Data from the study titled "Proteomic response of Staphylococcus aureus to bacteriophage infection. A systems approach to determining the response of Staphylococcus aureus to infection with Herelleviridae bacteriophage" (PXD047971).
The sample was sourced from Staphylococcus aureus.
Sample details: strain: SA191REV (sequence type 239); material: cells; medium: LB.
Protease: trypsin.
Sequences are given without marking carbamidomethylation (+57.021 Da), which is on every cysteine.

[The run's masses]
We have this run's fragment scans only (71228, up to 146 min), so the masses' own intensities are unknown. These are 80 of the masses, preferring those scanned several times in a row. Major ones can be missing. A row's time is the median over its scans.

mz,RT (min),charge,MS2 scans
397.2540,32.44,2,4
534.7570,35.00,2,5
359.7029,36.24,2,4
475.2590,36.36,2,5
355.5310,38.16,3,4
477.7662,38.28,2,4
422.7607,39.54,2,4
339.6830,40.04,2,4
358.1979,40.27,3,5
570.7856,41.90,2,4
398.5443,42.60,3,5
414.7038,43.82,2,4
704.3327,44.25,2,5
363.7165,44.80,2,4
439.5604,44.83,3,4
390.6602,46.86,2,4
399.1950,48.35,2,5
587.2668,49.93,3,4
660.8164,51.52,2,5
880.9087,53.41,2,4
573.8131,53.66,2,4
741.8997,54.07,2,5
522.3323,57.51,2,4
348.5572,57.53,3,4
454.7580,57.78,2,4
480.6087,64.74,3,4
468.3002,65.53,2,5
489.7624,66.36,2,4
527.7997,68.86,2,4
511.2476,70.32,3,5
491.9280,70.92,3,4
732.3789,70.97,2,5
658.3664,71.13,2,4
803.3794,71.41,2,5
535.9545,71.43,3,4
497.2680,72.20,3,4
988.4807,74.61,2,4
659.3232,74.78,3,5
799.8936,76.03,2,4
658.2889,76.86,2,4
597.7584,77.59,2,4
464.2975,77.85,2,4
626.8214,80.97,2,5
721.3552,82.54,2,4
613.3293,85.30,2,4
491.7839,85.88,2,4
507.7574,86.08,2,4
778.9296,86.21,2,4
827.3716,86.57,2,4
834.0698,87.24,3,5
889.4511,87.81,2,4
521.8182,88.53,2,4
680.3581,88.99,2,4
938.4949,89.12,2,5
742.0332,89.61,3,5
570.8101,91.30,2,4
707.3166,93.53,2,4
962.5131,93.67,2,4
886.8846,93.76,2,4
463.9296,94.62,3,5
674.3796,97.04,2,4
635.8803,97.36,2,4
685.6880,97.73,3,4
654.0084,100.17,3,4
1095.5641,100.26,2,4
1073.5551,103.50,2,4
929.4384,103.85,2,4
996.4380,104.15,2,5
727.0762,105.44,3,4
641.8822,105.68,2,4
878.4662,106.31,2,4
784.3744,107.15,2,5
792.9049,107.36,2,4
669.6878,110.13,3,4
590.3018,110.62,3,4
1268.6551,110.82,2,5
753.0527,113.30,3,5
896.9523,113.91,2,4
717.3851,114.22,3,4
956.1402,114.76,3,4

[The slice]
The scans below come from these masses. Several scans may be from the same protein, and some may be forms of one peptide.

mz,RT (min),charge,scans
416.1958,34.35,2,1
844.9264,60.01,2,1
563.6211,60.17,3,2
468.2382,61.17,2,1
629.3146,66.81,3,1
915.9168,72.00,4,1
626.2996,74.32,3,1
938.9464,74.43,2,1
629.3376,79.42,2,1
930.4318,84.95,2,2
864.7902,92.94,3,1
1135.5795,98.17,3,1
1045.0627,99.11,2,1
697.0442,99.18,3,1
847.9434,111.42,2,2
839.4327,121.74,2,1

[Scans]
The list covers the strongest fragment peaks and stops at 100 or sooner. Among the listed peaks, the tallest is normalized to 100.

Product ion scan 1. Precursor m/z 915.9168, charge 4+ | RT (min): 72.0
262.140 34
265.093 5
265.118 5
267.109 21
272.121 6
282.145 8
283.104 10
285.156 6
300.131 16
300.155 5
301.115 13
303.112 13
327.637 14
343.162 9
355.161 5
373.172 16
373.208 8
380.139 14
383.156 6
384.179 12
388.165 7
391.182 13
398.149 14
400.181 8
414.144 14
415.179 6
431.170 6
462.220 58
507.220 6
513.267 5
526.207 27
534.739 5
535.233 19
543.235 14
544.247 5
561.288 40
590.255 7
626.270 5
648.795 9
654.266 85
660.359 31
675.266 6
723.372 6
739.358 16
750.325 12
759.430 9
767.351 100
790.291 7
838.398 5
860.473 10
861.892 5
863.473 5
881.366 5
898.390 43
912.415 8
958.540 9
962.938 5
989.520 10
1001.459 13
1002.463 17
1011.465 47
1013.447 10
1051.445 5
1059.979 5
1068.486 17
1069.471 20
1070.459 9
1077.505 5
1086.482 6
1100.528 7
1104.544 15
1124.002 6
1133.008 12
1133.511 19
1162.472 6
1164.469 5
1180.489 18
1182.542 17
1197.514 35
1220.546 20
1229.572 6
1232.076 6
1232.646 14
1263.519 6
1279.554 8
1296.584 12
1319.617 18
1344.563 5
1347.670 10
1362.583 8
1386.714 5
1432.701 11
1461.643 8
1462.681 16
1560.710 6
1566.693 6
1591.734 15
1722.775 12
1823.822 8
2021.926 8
Call: HEMQQIMNGQVVENPTTMEDDKDETVVVAEDK selected as M+1
Est. probability: 99%
Protein: PTS system glucose-specific EIICBA component (ptsG, Q99X32)
Peak annotations:
- y2, 262.14
- b2, 267.11
- PTT-H2O internal, 282.15
- GQV internal, 285.16
- NGQ internal, 300.13
- PTT internal, 300.16
- MNG internal, 303.11
- b5^2+, 327.64
- VEN internal, 343.16
- y3-H2O, 373.17
- b3-H2O, 380.14
- b6^2+, 384.18
- MQQ internal, 388.17
- y3, 391.18
- b3, 398.15
- VAED internal, 415.18
- MNGQ internal, 431.17
- y4, 462.22
- b4, 526.21
- b9^2+, 535.23
- y5, 561.29
- b10-H2O^2+, 590.26
- a5, 626.27
- b11^2+, 648.80
- b5, 654.27
- y6, 660.36
- PTTMED internal, 675.27
- a6, 739.36
- b6-NH3, 750.33
- y7, 759.43
- b6, 767.35
- y8, 860.47
- y15^2+, 861.89
- b7-NH3, 881.37
- b7, 898.39
- y16^2+, 912.42
- y17^2+, 962.94
- y9, 989.52
- y18-H2O^2+, 1002.46
- y18^2+, 1011.47
- b9-H2O, 1051.45
- y19-NH3^2+, 1059.98
- y19^2+, 1068.49
- y10, 1104.54
- y20-H2O^2+, 1124.00
- y20^2+, 1133.01
- b30^3+, 1133.51
- b10-NH3, 1180.49
- y21^2+, 1182.54
- b10, 1197.51
- y22^2+, 1232.08
- y11, 1232.65
- b11-NH3, 1279.55
- b11, 1296.58
- y12, 1347.67
- y13, 1462.68
- y14, 1591.73
- y15, 1722.78
- y16, 1823.82
- y18, 2021.93

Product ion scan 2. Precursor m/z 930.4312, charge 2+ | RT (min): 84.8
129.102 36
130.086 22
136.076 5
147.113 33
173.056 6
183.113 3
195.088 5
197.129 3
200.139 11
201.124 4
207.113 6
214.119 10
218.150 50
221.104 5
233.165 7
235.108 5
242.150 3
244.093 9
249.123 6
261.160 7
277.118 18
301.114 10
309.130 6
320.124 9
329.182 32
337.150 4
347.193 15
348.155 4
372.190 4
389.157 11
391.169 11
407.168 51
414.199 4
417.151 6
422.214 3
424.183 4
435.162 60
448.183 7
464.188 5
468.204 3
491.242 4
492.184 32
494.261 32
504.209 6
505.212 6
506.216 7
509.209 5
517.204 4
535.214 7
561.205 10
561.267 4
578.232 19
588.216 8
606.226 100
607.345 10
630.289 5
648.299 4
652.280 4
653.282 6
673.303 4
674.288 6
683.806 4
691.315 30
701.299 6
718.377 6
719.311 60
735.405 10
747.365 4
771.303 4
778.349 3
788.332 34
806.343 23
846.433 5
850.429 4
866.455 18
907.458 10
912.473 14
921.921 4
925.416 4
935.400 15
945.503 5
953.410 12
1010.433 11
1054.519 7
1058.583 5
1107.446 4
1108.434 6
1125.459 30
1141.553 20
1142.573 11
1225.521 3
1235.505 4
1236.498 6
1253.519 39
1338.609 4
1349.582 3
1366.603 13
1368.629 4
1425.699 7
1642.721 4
Call: [-17.0265]-QGEHGNISFGDQLFEAK
Est. probability: 99%
Protein: PTS system glucose-specific EIICBA component (ptsG, Q99X32)
Peak annotations:
- y1-H2O, 129.10
- y1-NH3, 130.09
- y1, 147.11
- GD internal, 173.06
- HG internal, 195.09
- y2-H2O, 200.14
- y2-NH3, 201.12
- SF-CO internal, 207.11
- y2, 218.15
- LF-CO internal, 233.17
- SF internal, 235.11
- QL internal, 242.15
- DQ internal, 244.09
- FE-CO internal, 249.12
- LF internal, 261.16
- FE internal, 277.12
- GDQ internal, 301.11
- HGN internal, 309.13
- FGD internal, 320.12
- y3-H2O, 329.18
- y3, 347.19
- FEA internal, 348.16
- GNIS internal, 372.19
- a4, 407.17
- GDQL internal, 414.20
- b4-H2O, 417.15
- HGNI internal, 422.21
- b4, 435.16
- FGDQ internal, 448.18
- a5, 464.19
- b9-H2O^2+, 468.20
- b5, 492.18
- y4, 494.26
- a6, 578.23
- b6-H2O, 588.22
- b6, 606.23
- y5, 607.35
- b13^2+, 683.81
- a7, 691.32
- b7-H2O, 701.30
- y6-NH3, 718.38
- b7, 719.31
- y6, 735.41
- a8, 778.35
- b8-H2O, 788.33
- b8, 806.34
- y7, 850.43
- y8, 907.46
- precursor-NH3^2+, 921.92
- a9, 925.42
- b9-H2O, 935.40
- b9, 953.41
- b10, 1010.43
- y9, 1054.52
- b11-H2O, 1107.45
- b11-NH3, 1108.43
- b11, 1125.46
- y10, 1141.55
- a12, 1225.52
- b12-H2O, 1235.51
- b12-NH3, 1236.50
- b12, 1253.52
- a13, 1338.61
- b13-NH3, 1349.58
- b13, 1366.60
- y13, 1425.70
- b15, 1642.72

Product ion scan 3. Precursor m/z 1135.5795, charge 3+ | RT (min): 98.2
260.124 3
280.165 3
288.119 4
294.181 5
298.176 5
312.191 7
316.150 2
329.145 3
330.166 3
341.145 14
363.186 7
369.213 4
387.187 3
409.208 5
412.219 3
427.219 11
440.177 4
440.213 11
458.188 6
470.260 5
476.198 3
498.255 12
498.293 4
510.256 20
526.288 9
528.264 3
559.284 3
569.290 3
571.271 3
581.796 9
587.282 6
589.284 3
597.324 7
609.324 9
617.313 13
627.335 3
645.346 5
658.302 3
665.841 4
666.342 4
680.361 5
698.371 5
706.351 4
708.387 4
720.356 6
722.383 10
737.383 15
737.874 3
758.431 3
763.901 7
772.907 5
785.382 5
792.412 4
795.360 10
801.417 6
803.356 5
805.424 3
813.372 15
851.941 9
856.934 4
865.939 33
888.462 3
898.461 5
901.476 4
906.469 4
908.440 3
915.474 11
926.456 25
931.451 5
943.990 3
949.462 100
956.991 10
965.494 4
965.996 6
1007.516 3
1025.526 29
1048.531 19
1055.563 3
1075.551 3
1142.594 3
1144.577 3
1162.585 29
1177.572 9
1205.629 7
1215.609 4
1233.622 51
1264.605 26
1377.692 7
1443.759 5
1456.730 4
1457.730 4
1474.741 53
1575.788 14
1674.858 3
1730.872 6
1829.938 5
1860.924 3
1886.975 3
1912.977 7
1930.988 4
Call: SATSELSHIVHAPLTGEVTPLSEVPDQVFSEK
Est. probability: 99%
Protein: PTS system glucose-specific EIICBA component (ptsG, Q99X32)
Peak annotations:
- b3, 260.12
- VTP-H2O internal, 280.17
- TGE internal, 288.12
- PLT-H2O internal, 294.18
- VTP internal, 298.18
- PLT internal, 312.19
- SEV internal, 316.15
- b4-H2O, 329.15
- SEL internal, 330.17
- PDQ internal, 341.15
- y3, 363.19
- PLTG internal, 369.21
- TGEV internal, 387.19
- EVTP internal, 427.22
- VPDQ internal, 440.21
- b5-H2O, 458.19
- b5, 476.20
- PLTGE internal, 498.26
- y4, 510.26
- PLSEV internal, 526.29
- b6-H2O, 571.27
- b11^2+, 581.80
- PDQVF internal, 587.28
- b6, 589.28
- PLTGEV internal, 597.32
- y5, 609.32
- b12^2+, 617.31
- b7-H2O, 658.30
- b13^2+, 665.84
- b13^2+ isotope, 666.34
- y6-NH3, 720.36
- b14^2+, 722.38
- y6, 737.38
- y13^2+, 737.87
- b15-H2O^2+, 763.90
- b15^2+, 772.91
- a8, 785.38
- b16-H2O^2+, 792.41
- b8-H2O, 795.36
- b16^2+, 801.42
- b8, 813.37
- b17-H2O^2+, 856.93
- b17^2+, 865.94
- a9, 898.46
- b18-H2O^2+, 906.47
- b9-H2O, 908.44
- b18^2+, 915.47
- b9, 926.46
- y8-H2O, 931.45
- y8, 949.46
- b19-H2O^2+, 956.99
- b19^2+, 966.00
- b10-H2O, 1007.52
- b10, 1025.53
- y9, 1048.53
- b11-H2O, 1144.58
- b11, 1162.59
- y10, 1177.57
- a12, 1205.63
- b12-H2O, 1215.61
- b12, 1233.62
- y11, 1264.61
- y12, 1377.69
- b14, 1443.76
- y13-H2O, 1456.73
- y13-H2O isotope, 1457.73
- y13, 1474.74
- y14, 1575.79
- y15, 1674.86
- b17, 1730.87
- b18, 1829.94
- y17, 1860.92
- b19-H2O, 1912.98
- b19, 1930.99

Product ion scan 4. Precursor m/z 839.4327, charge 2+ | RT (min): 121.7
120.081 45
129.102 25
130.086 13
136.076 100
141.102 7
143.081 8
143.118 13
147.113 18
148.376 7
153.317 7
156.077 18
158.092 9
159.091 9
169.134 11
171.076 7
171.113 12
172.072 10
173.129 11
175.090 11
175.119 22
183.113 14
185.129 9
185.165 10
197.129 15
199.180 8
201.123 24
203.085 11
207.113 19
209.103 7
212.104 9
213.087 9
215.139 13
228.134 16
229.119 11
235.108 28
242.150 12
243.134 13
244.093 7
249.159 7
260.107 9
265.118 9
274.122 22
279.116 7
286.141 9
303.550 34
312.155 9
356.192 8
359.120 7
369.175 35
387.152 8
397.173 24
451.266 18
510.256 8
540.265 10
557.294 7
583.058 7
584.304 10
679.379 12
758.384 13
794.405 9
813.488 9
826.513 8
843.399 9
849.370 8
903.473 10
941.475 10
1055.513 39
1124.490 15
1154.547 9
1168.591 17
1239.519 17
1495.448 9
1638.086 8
Call: [-17.0265]-QGDLLINFDLDYIR
Est. probability: 90%
Protein: PTS system glucose-specific EIICBA component (ptsG, Q99X32)
Peak annotations:
- F immonium, 120.08
- Y immonium, 136.08
- y1-NH3, 158.09
- y1, 175.12
- GDL internal, 286.14
- a4, 369.18
- b4, 397.17
- y3, 451.27
- b5, 510.26
- y5, 679.38
- y6, 794.41
- y7, 941.48
- y8, 1055.51
- y9, 1168.59

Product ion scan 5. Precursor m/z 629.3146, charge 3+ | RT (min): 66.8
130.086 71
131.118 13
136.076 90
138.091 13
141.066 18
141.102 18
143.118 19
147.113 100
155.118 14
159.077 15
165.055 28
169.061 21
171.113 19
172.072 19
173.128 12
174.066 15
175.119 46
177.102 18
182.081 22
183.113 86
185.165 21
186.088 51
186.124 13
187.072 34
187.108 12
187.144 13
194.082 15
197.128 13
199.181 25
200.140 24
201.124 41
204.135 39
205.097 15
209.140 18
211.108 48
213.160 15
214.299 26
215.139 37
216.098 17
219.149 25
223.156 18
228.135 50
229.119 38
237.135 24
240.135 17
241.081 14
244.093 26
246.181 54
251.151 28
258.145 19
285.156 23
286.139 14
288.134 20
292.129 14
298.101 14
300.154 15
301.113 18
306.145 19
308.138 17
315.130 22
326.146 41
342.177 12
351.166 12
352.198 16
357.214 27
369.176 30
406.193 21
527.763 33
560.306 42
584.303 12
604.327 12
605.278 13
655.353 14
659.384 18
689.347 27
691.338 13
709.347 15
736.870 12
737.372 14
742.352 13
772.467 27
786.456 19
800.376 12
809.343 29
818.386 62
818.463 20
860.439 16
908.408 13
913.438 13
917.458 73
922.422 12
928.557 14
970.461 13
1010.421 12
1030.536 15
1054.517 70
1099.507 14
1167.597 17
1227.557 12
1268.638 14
Call: LNGEGFTLHVEEGQEVK
Est. probability: 99%
Protein: PTS system glucose-specific EIICBA component (ptsG, Q99X32)
Peak annotations:
- y1-NH3, 130.09
- y1, 147.11
- a2, 200.14
- b2-NH3, 211.11
- b2, 228.14
- GEG internal, 244.09
- y2, 246.18
- b3, 285.16
- GFT-H2O internal, 288.13
- NGE internal, 301.11
- GFT internal, 306.15
- EGQ internal, 315.13
- TLH internal, 352.20
- y3-H2O, 357.21
- y9^2+, 527.76
- y5, 560.31
- y10^2+, 584.30
- y6, 689.35
- y13^2+, 736.87
- y13^2+ isotope, 737.37
- y7-H2O, 800.38
- y7, 818.39
- y8, 917.46
- y9, 1054.52
- y10, 1167.60
- y11, 1268.64

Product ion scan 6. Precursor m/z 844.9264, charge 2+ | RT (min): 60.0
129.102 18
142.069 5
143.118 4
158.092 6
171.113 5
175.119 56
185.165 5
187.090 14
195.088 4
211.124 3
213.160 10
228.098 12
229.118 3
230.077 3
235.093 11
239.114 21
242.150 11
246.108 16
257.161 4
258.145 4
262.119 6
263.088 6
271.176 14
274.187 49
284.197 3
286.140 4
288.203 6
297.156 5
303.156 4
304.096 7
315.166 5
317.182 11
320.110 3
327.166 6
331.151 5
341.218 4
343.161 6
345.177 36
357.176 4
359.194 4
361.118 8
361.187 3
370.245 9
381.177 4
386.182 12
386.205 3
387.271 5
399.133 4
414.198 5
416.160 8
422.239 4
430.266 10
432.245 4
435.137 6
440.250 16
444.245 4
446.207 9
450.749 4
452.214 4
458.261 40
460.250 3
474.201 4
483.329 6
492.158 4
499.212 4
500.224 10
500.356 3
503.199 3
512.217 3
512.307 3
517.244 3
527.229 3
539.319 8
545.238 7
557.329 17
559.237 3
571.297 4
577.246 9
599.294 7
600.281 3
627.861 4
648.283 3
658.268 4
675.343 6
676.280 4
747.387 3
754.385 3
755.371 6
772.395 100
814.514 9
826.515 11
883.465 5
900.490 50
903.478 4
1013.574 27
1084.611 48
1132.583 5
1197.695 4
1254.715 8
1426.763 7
Call: MMGDGIAIKPSQGEVR
Est. probability: 99%
Protein: PTS system glucose-specific EIICBA component (ptsG, Q99X32)
Peak annotations:
- GI-CO internal, 143.12
- y1-NH3, 158.09
- GI internal, 171.11
- y1, 175.12
- EV internal, 229.12
- GDG internal, 230.08
- a2, 235.09
- GIA internal, 242.15
- y2-NH3, 257.16
- b2, 263.09
- y2, 274.19
- DGI internal, 286.14
- MGD internal, 304.10
- b3, 320.11
- GDGI internal, 343.16
- DGIA internal, 357.18
- MGDG internal, 361.12
- y3-NH3, 386.21
- QGEV internal, 414.20
- b4, 435.14
- y8^2+, 450.75
- y4, 460.25
- b5, 492.16
- PSQGE internal, 499.21
- y12^2+, 627.86
- a7, 648.28
- b7-H2O, 658.27
- y6, 675.34
- b7, 676.28
- y7-H2O, 754.39
- y7-NH3, 755.37
- y7, 772.40
- y8-NH3, 883.47
- y8, 900.49
- y9, 1013.57
- y10, 1084.61
- y11, 1197.70
- y12, 1254.72
- y14, 1426.76

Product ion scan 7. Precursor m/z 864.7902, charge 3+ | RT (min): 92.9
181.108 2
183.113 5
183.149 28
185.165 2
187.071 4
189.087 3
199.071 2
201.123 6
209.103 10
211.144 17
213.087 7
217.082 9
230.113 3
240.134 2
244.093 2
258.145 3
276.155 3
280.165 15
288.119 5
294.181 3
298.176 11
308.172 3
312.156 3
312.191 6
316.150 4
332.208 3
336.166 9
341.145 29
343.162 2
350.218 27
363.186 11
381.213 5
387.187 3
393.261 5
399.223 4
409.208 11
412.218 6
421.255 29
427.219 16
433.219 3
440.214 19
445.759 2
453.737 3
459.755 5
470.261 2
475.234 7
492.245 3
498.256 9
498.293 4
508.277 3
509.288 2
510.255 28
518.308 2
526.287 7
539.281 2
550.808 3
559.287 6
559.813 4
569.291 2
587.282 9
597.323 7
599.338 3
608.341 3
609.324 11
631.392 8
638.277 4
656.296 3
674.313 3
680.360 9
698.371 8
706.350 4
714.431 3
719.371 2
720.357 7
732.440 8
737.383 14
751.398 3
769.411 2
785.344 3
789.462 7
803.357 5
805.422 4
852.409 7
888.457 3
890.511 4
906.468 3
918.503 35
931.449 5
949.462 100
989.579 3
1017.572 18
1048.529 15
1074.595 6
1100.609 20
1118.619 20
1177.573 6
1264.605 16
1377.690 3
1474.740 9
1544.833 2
Compared with scan 3, this peptide measures about 812.37 Da lighter. The peaks in common include scan 3's y5, y6, y8, y9, y10, y11, y12 and y13. Moved by the same mass, divided by the ion's charge: scan 3's b11 to 350.22 (b3 here), b12 to 421.26 (b4 here), b14 to 631.39 (b6 here), b17 to 918.50 (b9 here), b17^2+ to 459.76 (b9^2+ here).
Call: IVHAPLTGEVTPLSEVPDQVFSEK
Est. probability: 99%
Protein: PTS system glucose-specific EIICBA component (ptsG, Q99X32)
Peak annotations:
- HA-CO internal, 181.11
- VT-H2O internal, 183.11
- PL-CO internal, 183.15
- a2, 185.17
- GE internal, 187.07
- SE-CO internal, 189.09
- SE-H2O internal, 199.07
- VT internal, 201.12
- HA internal, 209.10
- PL internal, 211.14
- PD internal, 213.09
- SE internal, 217.08
- DQ internal, 244.09
- y2-H2O, 258.15
- y2, 276.16
- VTP-H2O internal, 280.17
- TGE internal, 288.12
- PLT-H2O internal, 294.18
- VTP internal, 298.18
- VHA internal, 308.17
- VPD internal, 312.16
- PLT internal, 312.19
- SEV internal, 316.15
- b3-H2O, 332.21
- PDQ internal, 341.15
- DQV internal, 343.16
- b3, 350.22
- y3, 363.19
- TGEV internal, 387.19
- a4, 393.26
- TPLS internal, 399.22
- b4, 421.26
- EVTP internal, 427.22
- VPDQ internal, 440.21
- b9^2+, 459.76
- y8^2+, 475.23
- y4-H2O, 492.25
- PLTGE internal, 498.26
- b10^2+, 509.29
- y4, 510.26
- b5, 518.31
- PLSEV internal, 526.29
- b11-H2O^2+, 550.81
- b11^2+, 559.81
- PDQVF internal, 587.28
- PLTGEV internal, 597.32
- b12-H2O^2+, 599.34
- b12^2+, 608.34
- y5, 609.32
- b6, 631.39
- PDQVFS internal, 674.31
- b7-H2O, 714.43
- y6-H2O, 719.37
- y6-NH3, 720.36
- b7, 732.44
- y6, 737.38
- b8, 789.46
- y7, 852.41
- a9, 890.51
- b9, 918.50
- y8-H2O, 931.45
- y8, 949.46
- a10, 989.58
- b10, 1017.57
- y9, 1048.53
- b11-H2O, 1100.61
- b11, 1118.62
- y10, 1177.57
- y11, 1264.61
- y12, 1377.69
- y13, 1474.74
- b15, 1544.83

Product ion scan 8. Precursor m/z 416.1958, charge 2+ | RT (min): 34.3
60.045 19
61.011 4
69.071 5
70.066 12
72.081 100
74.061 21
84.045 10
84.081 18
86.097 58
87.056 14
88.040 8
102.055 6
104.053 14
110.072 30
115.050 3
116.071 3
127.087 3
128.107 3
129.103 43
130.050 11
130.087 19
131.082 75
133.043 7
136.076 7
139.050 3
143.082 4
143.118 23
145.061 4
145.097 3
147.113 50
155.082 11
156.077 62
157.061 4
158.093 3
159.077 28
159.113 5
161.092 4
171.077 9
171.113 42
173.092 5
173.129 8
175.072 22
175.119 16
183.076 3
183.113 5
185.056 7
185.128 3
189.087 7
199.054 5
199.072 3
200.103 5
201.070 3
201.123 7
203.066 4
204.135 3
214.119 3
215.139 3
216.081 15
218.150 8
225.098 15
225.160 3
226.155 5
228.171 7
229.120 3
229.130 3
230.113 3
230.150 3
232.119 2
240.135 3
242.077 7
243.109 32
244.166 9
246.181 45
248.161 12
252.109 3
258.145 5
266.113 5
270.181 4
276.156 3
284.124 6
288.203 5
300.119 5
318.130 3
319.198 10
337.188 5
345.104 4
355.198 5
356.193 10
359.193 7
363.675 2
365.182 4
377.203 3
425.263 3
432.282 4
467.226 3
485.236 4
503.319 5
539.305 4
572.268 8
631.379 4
Call: SATSELSH
Est. probability: 99%
Protein: PTS system glucose-specific EIICBA component (ptsG, Q99X32)
Peak annotations:
- a1, 60.05
- T immonium, 74.06
- E-H2O immonium, 84.05
- L/I immonium, 86.10
- E immonium, 102.06
- H immonium, 110.07
- a2, 131.08
- y1, 156.08
- b2, 159.08
- y2-H2O, 225.10
- y2, 243.11
- TSE-H2O internal, 300.12
- TSE internal, 318.13
- y3, 356.19
- y7-H2O^2+, 363.68
- y4-H2O, 467.23
- y4, 485.24
- y5, 572.27

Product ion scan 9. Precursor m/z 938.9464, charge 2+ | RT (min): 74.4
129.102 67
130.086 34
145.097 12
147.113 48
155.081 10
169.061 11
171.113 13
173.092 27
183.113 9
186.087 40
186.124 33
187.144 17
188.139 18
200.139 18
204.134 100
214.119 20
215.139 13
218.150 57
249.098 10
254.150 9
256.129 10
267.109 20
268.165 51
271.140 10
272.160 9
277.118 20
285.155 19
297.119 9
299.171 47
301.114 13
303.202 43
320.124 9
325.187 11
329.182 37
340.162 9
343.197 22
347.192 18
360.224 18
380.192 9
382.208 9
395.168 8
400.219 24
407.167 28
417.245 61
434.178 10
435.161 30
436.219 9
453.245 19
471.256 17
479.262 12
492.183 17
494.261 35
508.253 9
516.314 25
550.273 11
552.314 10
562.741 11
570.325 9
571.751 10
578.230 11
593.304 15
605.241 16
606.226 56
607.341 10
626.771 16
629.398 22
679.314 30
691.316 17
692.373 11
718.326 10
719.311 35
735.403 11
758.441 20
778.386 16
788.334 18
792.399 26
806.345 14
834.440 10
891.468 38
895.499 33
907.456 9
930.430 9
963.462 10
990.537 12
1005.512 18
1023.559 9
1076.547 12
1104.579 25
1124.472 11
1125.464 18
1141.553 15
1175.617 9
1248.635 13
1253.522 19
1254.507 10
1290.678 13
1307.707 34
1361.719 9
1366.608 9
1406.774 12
Against scan 2, the neutral mass is about 17.03 Da heavier. Recurring here: scan 2's y1, y2, y3, y4, y5, y6, y8 and y10.
Call: QGEHGNISFGDQLFEAK
Est. probability: 99%
Protein: PTS system glucose-specific EIICBA component (ptsG, Q99X32)
Peak annotations:
- y1-H2O, 129.10
- y1-NH3, 130.09
- y1, 147.11
- b2-NH3, 169.06
- b2, 186.09
- y2-H2O, 200.14
- y2, 218.15
- GNI internal, 285.16
- b3-H2O, 297.12
- GDQ internal, 301.11
- FGD internal, 320.12
- y3-H2O, 329.18
- y3, 347.19
- b4-H2O, 434.18
- b4-NH3, 435.16
- b5-NH3, 492.18
- y4, 494.26
- b11-H2O^2+, 562.74
- b11^2+, 571.75
- b6-H2O, 605.24
- b6-NH3, 606.23
- y5, 607.34
- b12-H2O^2+, 626.77
- b7-H2O, 718.33
- b7-NH3, 719.31
- y6, 735.40
- b8-NH3, 806.35
- y8, 907.46
- precursor-NH3^2+, 930.43
- b11-H2O, 1124.47
- b11-NH3, 1125.46
- y10, 1141.55
- b12-NH3, 1253.52
- b13-NH3, 1366.61
Looks chimeric with: ATIGQVGNLQHELVNVGK, charge 2, m/z 939.02; its peaks: b2 173.09, y2 204.13, y3 303.20, b4 343.20, y4 417.25, b5 471.26, y5 516.31, b6 570.33, y6 629.40, y7 758.44, y8 895.50, y9 1023.56, b12 1248.64, y12 1307.71, b13 1361.72, y13 1406.77

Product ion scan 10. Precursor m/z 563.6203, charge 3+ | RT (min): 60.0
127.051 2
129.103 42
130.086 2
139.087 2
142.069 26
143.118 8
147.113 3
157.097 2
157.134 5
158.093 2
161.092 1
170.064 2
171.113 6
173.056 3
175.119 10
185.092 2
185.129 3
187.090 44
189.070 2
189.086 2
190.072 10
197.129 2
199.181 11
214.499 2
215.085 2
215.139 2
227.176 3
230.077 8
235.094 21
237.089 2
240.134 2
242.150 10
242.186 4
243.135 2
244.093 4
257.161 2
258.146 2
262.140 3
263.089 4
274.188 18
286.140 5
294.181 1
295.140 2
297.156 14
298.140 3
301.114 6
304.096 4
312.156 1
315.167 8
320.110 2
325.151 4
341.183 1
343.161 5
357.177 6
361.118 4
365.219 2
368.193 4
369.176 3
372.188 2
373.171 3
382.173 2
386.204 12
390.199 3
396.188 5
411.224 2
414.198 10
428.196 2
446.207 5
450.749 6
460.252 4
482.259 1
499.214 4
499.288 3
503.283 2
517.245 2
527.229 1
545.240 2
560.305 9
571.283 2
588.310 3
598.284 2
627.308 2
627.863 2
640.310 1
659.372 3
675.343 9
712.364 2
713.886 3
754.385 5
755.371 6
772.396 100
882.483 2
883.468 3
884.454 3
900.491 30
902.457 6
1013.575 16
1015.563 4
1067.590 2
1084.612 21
Same neutral mass as scan 6, in a different charge state and at about the same time. Recurring here: scan 6's y4, y6, y7, y8, y8^2+, y9, y10 and y12^2+.
Call: MMGDGIAIKPSQGEVR
Est. probability: 99%
Protein: PTS system glucose-specific EIICBA component (ptsG, Q99X32)
Peak annotations:
- GI-CO internal, 143.12
- PS-CO internal, 157.10
- IA-CO internal, 157.13
- y1-NH3, 158.09
- GI internal, 171.11
- GD internal, 173.06
- y1, 175.12
- PS internal, 185.09
- IA internal, 185.13
- MG internal, 189.07
- GDG internal, 230.08
- a2, 235.09
- GIA internal, 242.15
- IK internal, 242.19
- y2-NH3, 257.16
- b2, 263.09
- y2, 274.19
- DGI internal, 286.14
- MGD internal, 304.10
- b3, 320.11
- GDGI internal, 343.16
- DGIA internal, 357.18
- MGDG internal, 361.12
- y3-NH3, 386.20
- QGEV internal, 414.20
- y8^2+, 450.75
- y4, 460.25
- PSQGE internal, 499.21
- y5-NH3, 571.28
- y5, 588.31
- PSQGEV internal, 598.28
- y12^2+, 627.86
- y6, 675.34
- y14^2+, 713.89
- y7-H2O, 754.39
- y7-NH3, 755.37
- y7, 772.40
- y8-H2O, 882.48
- y8-NH3, 883.47
- y8, 900.49
- y9, 1013.58
- y10-NH3, 1067.59
- y10, 1084.61

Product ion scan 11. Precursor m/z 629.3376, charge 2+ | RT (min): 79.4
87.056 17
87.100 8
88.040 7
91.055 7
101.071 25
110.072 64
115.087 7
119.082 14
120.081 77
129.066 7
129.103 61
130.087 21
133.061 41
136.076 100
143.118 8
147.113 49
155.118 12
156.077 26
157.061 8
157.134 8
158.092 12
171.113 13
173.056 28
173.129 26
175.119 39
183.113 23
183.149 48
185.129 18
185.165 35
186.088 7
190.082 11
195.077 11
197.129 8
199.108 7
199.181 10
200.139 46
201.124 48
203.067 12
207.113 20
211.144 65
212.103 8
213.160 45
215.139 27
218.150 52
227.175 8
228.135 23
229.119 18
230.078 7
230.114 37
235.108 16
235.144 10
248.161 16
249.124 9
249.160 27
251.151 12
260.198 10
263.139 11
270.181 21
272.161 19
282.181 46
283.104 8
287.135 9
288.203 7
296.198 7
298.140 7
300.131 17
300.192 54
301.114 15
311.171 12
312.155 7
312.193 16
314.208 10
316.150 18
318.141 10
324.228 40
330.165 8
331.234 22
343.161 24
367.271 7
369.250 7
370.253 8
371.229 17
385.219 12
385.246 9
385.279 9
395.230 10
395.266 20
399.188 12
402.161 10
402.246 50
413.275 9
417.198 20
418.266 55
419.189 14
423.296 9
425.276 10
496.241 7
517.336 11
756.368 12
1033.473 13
Call: SDITPIIVTQGN
Est. probability: 90%
Protein: PTS system glucose-specific EIICBA component (ptsG, Q99X32)
Peak annotations:
- N immonium, 87.06
- D immonium, 88.04
- Q immonium, 101.07
- y1, 133.06
- y2-NH3, 173.06
- y2, 190.08
- b2, 203.07
- b3-H2O, 298.14
- y3-H2O, 300.13
- y3-NH3, 301.11
- b3, 316.15
- y3, 318.14
- b4-H2O, 399.19
- y4-NH3, 402.16
- b4, 417.20
- y4, 419.19
- b5-H2O, 496.24

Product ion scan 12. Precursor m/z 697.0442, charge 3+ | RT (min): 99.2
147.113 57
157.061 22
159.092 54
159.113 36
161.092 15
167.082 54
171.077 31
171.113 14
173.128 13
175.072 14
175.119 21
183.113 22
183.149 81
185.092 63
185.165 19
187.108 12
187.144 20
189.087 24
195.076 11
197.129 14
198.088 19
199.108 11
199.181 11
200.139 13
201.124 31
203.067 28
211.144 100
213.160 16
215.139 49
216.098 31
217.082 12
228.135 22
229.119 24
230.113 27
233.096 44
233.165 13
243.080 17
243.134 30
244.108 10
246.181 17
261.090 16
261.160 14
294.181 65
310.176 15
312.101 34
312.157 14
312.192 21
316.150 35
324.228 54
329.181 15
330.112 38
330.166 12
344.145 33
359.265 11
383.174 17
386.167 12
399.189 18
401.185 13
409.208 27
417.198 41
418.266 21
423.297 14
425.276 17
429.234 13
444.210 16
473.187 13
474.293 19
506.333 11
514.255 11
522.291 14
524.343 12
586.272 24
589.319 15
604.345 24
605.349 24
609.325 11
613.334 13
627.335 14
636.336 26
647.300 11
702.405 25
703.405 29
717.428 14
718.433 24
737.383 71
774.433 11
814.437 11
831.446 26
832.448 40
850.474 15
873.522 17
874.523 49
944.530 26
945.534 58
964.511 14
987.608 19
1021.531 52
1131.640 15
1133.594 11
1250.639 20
Compared with scan 11, this peptide measures about 831.45 Da heavier. Recurring here: that scan's b2, b3 and b4. Moved by the same mass: scan 11's y1 to 964.51 (y8 here), y2 to 1021.53 (y9 here), y4 to 1250.64 (y11 here).
Call: SDITPIIVTQGNITNLDFK
Est. probability: 99%
Protein: PTS system glucose-specific EIICBA component (ptsG, Q99X32)
Peak annotations:
- y1, 147.11
- a2, 175.07
- b2, 203.07
- y2, 294.18
- DIT-H2O internal, 312.16
- ITP internal, 312.19
- b3, 316.15
- PII internal, 324.23
- VTQ internal, 329.18
- DIT internal, 330.17
- b4-H2O, 399.19
- y3, 409.21
- b4, 417.20
- PIIV internal, 423.30
- ITPI internal, 425.28
- TNLD internal, 444.21
- b5, 514.26
- y4, 522.29
- PIIVT internal, 524.34
- b6-H2O, 609.33
- b6, 627.34
- y5, 636.34
- y6, 737.38
- y7, 850.47
- y8, 964.51
- y9, 1021.53
- y11, 1250.64

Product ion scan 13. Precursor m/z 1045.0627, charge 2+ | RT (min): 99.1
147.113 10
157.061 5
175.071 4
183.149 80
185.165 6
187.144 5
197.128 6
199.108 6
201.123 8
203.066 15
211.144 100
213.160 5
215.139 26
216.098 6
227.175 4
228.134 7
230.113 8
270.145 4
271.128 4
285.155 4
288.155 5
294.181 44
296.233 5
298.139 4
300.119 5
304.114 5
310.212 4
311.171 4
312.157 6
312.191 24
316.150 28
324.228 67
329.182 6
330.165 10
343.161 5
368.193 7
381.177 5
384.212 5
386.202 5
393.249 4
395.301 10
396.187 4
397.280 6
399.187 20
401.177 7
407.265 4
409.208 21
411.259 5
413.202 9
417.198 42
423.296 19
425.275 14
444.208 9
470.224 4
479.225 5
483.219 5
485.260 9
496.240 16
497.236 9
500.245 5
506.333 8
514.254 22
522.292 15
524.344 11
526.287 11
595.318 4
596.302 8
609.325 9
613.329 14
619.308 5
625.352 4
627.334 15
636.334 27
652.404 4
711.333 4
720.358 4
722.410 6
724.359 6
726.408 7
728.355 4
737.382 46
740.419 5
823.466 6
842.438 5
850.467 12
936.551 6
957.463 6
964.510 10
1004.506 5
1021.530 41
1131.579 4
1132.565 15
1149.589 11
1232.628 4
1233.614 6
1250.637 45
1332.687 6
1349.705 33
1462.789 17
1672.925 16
The same neutral mass as scan 12, in a different charge state and at about the same time. The peaks in common include that scan's y3, y4, y5, y6, y7, y8, y9 and y11.
Call: SDITPIIVTQGNITNLDFK
Est. probability: 99%
Protein: PTS system glucose-specific EIICBA component (ptsG, Q99X32)
Peak annotations:
- y1, 147.11
- a2, 175.07
- PI-CO internal, 183.15
- IV-CO internal, 185.17
- IT-CO internal, 187.14
- IT-H2O internal, 197.13
- TP internal, 199.11
- VT internal, 201.12
- b2, 203.07
- PI internal, 211.14
- IV internal, 213.16
- IT internal, 215.14
- TN internal, 216.10
- II internal, 227.18
- NI internal, 228.13
- TQ internal, 230.11
- GNI internal, 285.16
- a3, 288.16
- y2, 294.18
- b3-H2O, 298.14
- VTQ-H2O internal, 311.17
- DIT-H2O internal, 312.16
- ITP internal, 312.19
- b3, 316.15
- PII internal, 324.23
- VTQ internal, 329.18
- DIT internal, 330.17
- NLD internal, 343.16
- VTQG internal, 386.20
- b4-H2O, 399.19
- TQGN internal, 401.18
- y3, 409.21
- b4, 417.20
- PIIV internal, 423.30
- ITPI internal, 425.28
- TNLD internal, 444.21
- b5-H2O, 496.24
- b5, 514.25
- y4, 522.29
- PIIVT internal, 524.34
- b6-H2O, 609.33
- y5-NH3, 619.31
- b6, 627.33
- y5, 636.33
- PIIVTQ internal, 652.40
- y6-NH3, 720.36
- b7-H2O, 722.41
- y6, 737.38
- b7, 740.42
- y7, 850.47
- y8, 964.51
- y9-NH3, 1004.51
- y9, 1021.53
- y10-H2O, 1131.58
- y10-NH3, 1132.57
- y10, 1149.59
- y11-H2O, 1232.63
- y11-NH3, 1233.61
- y11, 1250.64
- y12-NH3, 1332.69
- y12, 1349.71
- y13, 1462.79
- y15, 1672.93

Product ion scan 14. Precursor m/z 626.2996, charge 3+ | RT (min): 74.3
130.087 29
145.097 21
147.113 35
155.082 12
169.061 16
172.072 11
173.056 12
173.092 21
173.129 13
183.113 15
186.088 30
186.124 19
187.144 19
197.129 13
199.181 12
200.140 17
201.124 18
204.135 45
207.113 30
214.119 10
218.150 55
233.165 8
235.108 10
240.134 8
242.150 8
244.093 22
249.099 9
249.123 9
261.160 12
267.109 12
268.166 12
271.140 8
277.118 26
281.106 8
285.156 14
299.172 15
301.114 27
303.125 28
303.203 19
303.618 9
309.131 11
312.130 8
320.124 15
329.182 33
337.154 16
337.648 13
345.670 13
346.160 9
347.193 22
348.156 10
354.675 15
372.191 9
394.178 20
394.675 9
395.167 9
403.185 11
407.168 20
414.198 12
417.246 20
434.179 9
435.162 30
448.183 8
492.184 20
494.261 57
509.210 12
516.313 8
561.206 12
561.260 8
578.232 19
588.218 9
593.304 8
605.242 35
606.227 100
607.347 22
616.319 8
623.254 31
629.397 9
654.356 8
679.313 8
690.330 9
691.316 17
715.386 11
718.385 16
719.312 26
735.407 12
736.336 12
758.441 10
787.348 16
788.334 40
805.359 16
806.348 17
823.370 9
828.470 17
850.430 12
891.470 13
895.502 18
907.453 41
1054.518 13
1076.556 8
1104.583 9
The same neutral mass as scan 9, in a different charge state and at about the same time. The peaks in common include scan 9's b2, y1, y2, y3, y4, y5, y6 and y8.
Call: QGEHGNISFGDQLFEAK
Est. probability: 99%
Protein: PTS system glucose-specific EIICBA component (ptsG, Q99X32)
Peak annotations:
- y1-NH3, 130.09
- y1, 147.11
- b2-NH3, 169.06
- GN internal, 172.07
- GD internal, 173.06
- b2, 186.09
- y2-H2O, 200.14
- y2-NH3, 201.12
- SF-CO internal, 207.11
- y2, 218.15
- LF-CO internal, 233.17
- SF internal, 235.11
- QL internal, 242.15
- DQ internal, 244.09
- EH-H2O internal, 249.10
- FE-CO internal, 249.12
- LF internal, 261.16
- EH internal, 267.11
- FE internal, 277.12
- GNI internal, 285.16
- GDQ internal, 301.11
- b6-H2O^2+, 303.13
- b6-NH3^2+, 303.62
- HGN internal, 309.13
- b6^2+, 312.13
- FGD internal, 320.12
- y3-H2O, 329.18
- y3, 347.19
- FEA internal, 348.16
- GNIS internal, 372.19
- b8-H2O^2+, 403.19
- GDQL internal, 414.20
- b4-H2O, 434.18
- b4-NH3, 435.16
- FGDQ internal, 448.18
- b5-NH3, 492.18
- y4, 494.26
- b5, 509.21
- b6-H2O, 605.24
- b6-NH3, 606.23
- y5, 607.35
- b6, 623.25
- b7-NH3, 719.31
- y6, 735.41
- b7, 736.34
- b8-H2O, 805.36
- b8-NH3, 806.35
- b8, 823.37
- y7, 850.43
- y8, 907.45
- y9, 1054.52
Looks chimeric with: ATIGQVGNLQHELVNVGK, charge 3, m/z 626.35; its peaks: b2 173.09, y2 204.14, y3 303.20, y4 417.25, y5 516.31, y6 629.40, y7 758.44, y8 895.50

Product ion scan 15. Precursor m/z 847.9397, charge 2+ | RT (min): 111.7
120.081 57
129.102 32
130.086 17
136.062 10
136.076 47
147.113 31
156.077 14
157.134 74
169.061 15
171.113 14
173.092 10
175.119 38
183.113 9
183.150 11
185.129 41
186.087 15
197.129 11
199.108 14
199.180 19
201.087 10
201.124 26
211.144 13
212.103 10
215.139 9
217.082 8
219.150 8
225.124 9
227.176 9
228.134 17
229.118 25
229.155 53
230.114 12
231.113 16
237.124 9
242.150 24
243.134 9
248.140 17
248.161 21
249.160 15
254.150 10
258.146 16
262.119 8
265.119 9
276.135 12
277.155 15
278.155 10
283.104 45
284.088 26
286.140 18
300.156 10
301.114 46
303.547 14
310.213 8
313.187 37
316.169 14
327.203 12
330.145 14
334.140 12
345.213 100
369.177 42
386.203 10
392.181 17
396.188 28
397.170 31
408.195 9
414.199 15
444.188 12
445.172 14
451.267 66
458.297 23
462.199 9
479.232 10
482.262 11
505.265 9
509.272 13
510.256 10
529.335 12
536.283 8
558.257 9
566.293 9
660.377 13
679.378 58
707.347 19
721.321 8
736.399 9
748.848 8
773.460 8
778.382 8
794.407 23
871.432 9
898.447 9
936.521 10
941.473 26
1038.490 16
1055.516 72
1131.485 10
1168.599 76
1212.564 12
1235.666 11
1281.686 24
Relative to scan 4, the neutral mass is about 17.01 Da heavier. Shared peaks include scan 4's y1, y3, y5, y6, y7, y8 and y9.
Call: QGDLLINFDLDYIR
Est. probability: 99%
Protein: PTS system glucose-specific EIICBA component (ptsG, Q99X32)
Peak annotations:
- F immonium, 120.08
- Y immonium, 136.08
- b2-NH3, 169.06
- y1, 175.12
- b2, 186.09
- b3-H2O, 283.10
- b3-NH3, 284.09
- GDL internal, 286.14
- b3, 301.11
- a4, 386.20
- LDY internal, 392.18
- b4-H2O, 396.19
- b4-NH3, 397.17
- b4, 414.20
- y3, 451.27
- LDYI internal, 505.27
- b5-H2O, 509.27
- b5-NH3, 510.26
- y4, 566.29
- y5, 679.38
- b7-H2O, 736.40
- y6, 794.41
- y7, 941.47
- y8-NH3, 1038.49
- y8, 1055.52
- y9, 1168.60
- y10, 1281.69
Looks chimeric with: AIQFADIYLMALPTK, charge 2, m/z 847.97; its peaks: y1 147.11, b2 185.13, y2 248.16, b3 313.19, y3 345.21, y4 458.30, y5 529.34, y6 660.38, y7 773.46, y8 936.52, y11 1235.67

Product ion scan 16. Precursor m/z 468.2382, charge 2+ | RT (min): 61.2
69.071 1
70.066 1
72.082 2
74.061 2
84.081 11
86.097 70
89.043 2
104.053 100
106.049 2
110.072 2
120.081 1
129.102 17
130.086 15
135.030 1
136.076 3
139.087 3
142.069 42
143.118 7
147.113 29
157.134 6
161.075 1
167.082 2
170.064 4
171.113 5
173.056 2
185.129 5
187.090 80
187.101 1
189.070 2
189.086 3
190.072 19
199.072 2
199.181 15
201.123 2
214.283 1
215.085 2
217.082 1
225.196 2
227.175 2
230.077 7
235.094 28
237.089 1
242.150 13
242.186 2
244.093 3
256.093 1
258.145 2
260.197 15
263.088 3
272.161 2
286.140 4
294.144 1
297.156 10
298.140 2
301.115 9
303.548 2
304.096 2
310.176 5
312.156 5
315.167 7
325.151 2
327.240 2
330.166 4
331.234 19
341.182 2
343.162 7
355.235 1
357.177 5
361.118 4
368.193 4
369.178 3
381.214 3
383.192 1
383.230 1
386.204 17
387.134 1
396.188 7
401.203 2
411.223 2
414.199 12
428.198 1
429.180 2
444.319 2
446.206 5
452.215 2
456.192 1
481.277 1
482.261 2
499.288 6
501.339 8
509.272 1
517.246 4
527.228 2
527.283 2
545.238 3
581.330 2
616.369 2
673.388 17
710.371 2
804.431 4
Relative to scan 6, the neutral mass is about 753.38 Da lighter. Recurring here: that scan's b2. Shifted by that mass: scan 6's y8 to 147.11 (y1 here), y9 to 260.20 (y2 here), y10 to 331.23 (y3 here), y11 to 444.32 (y4 here), y12 to 501.34 (y5 here).
Call: MMGDGIAIK
Est. probability: 99%
Protein: PTS system glucose-specific EIICBA component (ptsG, Q99X32)
Peak annotations:
- K-NH3 immonium, 84.08
- L/I immonium, 86.10
- M immonium, 104.05
- y1-H2O, 129.10
- y1-NH3, 130.09
- GI-CO internal, 143.12
- y1, 147.11
- IA-CO internal, 157.13
- MG-CO internal, 161.08
- GI internal, 171.11
- GD internal, 173.06
- IA internal, 185.13
- MG internal, 189.07
- GDG internal, 230.08
- a2, 235.09
- GIA internal, 242.15
- y2-H2O, 242.19
- y2, 260.20
- b2, 263.09
- DGI internal, 286.14
- MGD internal, 304.10
- y3, 331.23
- GDGI internal, 343.16
- GIAI internal, 355.24
- DGIA internal, 357.18
- MGDG internal, 361.12
- y4, 444.32
- y5, 501.34
- y6, 616.37
- y7, 673.39
- y8, 804.43

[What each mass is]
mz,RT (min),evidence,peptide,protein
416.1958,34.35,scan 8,SATSELSH,ptsG
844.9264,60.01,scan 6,MMGDGIAIKPSQGEVR,ptsG
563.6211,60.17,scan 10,MMGDGIAIKPSQGEVR,ptsG
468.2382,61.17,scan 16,MMGDGIAIK,ptsG
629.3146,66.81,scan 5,LNGEGFTLHVEEGQEVK,ptsG
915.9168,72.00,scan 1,HEMQQIMNGQVVENPTTMEDDKDETVVVAEDK selected as M+1,ptsG
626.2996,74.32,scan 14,QGEHGNISFGDQLFEAK,ptsG
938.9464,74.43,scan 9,QGEHGNISFGDQLFEAK,ptsG
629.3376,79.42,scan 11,SDITPIIVTQGN,ptsG
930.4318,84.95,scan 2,[-17.0265]-QGEHGNISFGDQLFEAK,ptsG
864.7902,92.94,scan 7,IVHAPLTGEVTPLSEVPDQVFSEK,ptsG
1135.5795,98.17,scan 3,SATSELSHIVHAPLTGEVTPLSEVPDQVFSEK,ptsG
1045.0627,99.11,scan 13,SDITPIIVTQGNITNLDFK,ptsG
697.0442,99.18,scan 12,SDITPIIVTQGNITNLDFK,ptsG
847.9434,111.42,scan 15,QGDLLINFDLDYIR,ptsG
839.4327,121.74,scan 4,[-17.0265]-QGDLLINFDLDYIR,ptsG

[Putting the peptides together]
- Scans 1, 2, 3, 4, 5, 6, 7, 8, 9, 10, 11, 12, 13, 14, 15 and 16: 11 peptides of PTS system glucose-specific EIICBA component (ptsG, Q99X32). These scans cover residues 494-573, 611-641 and 646-681 of its 681 residues.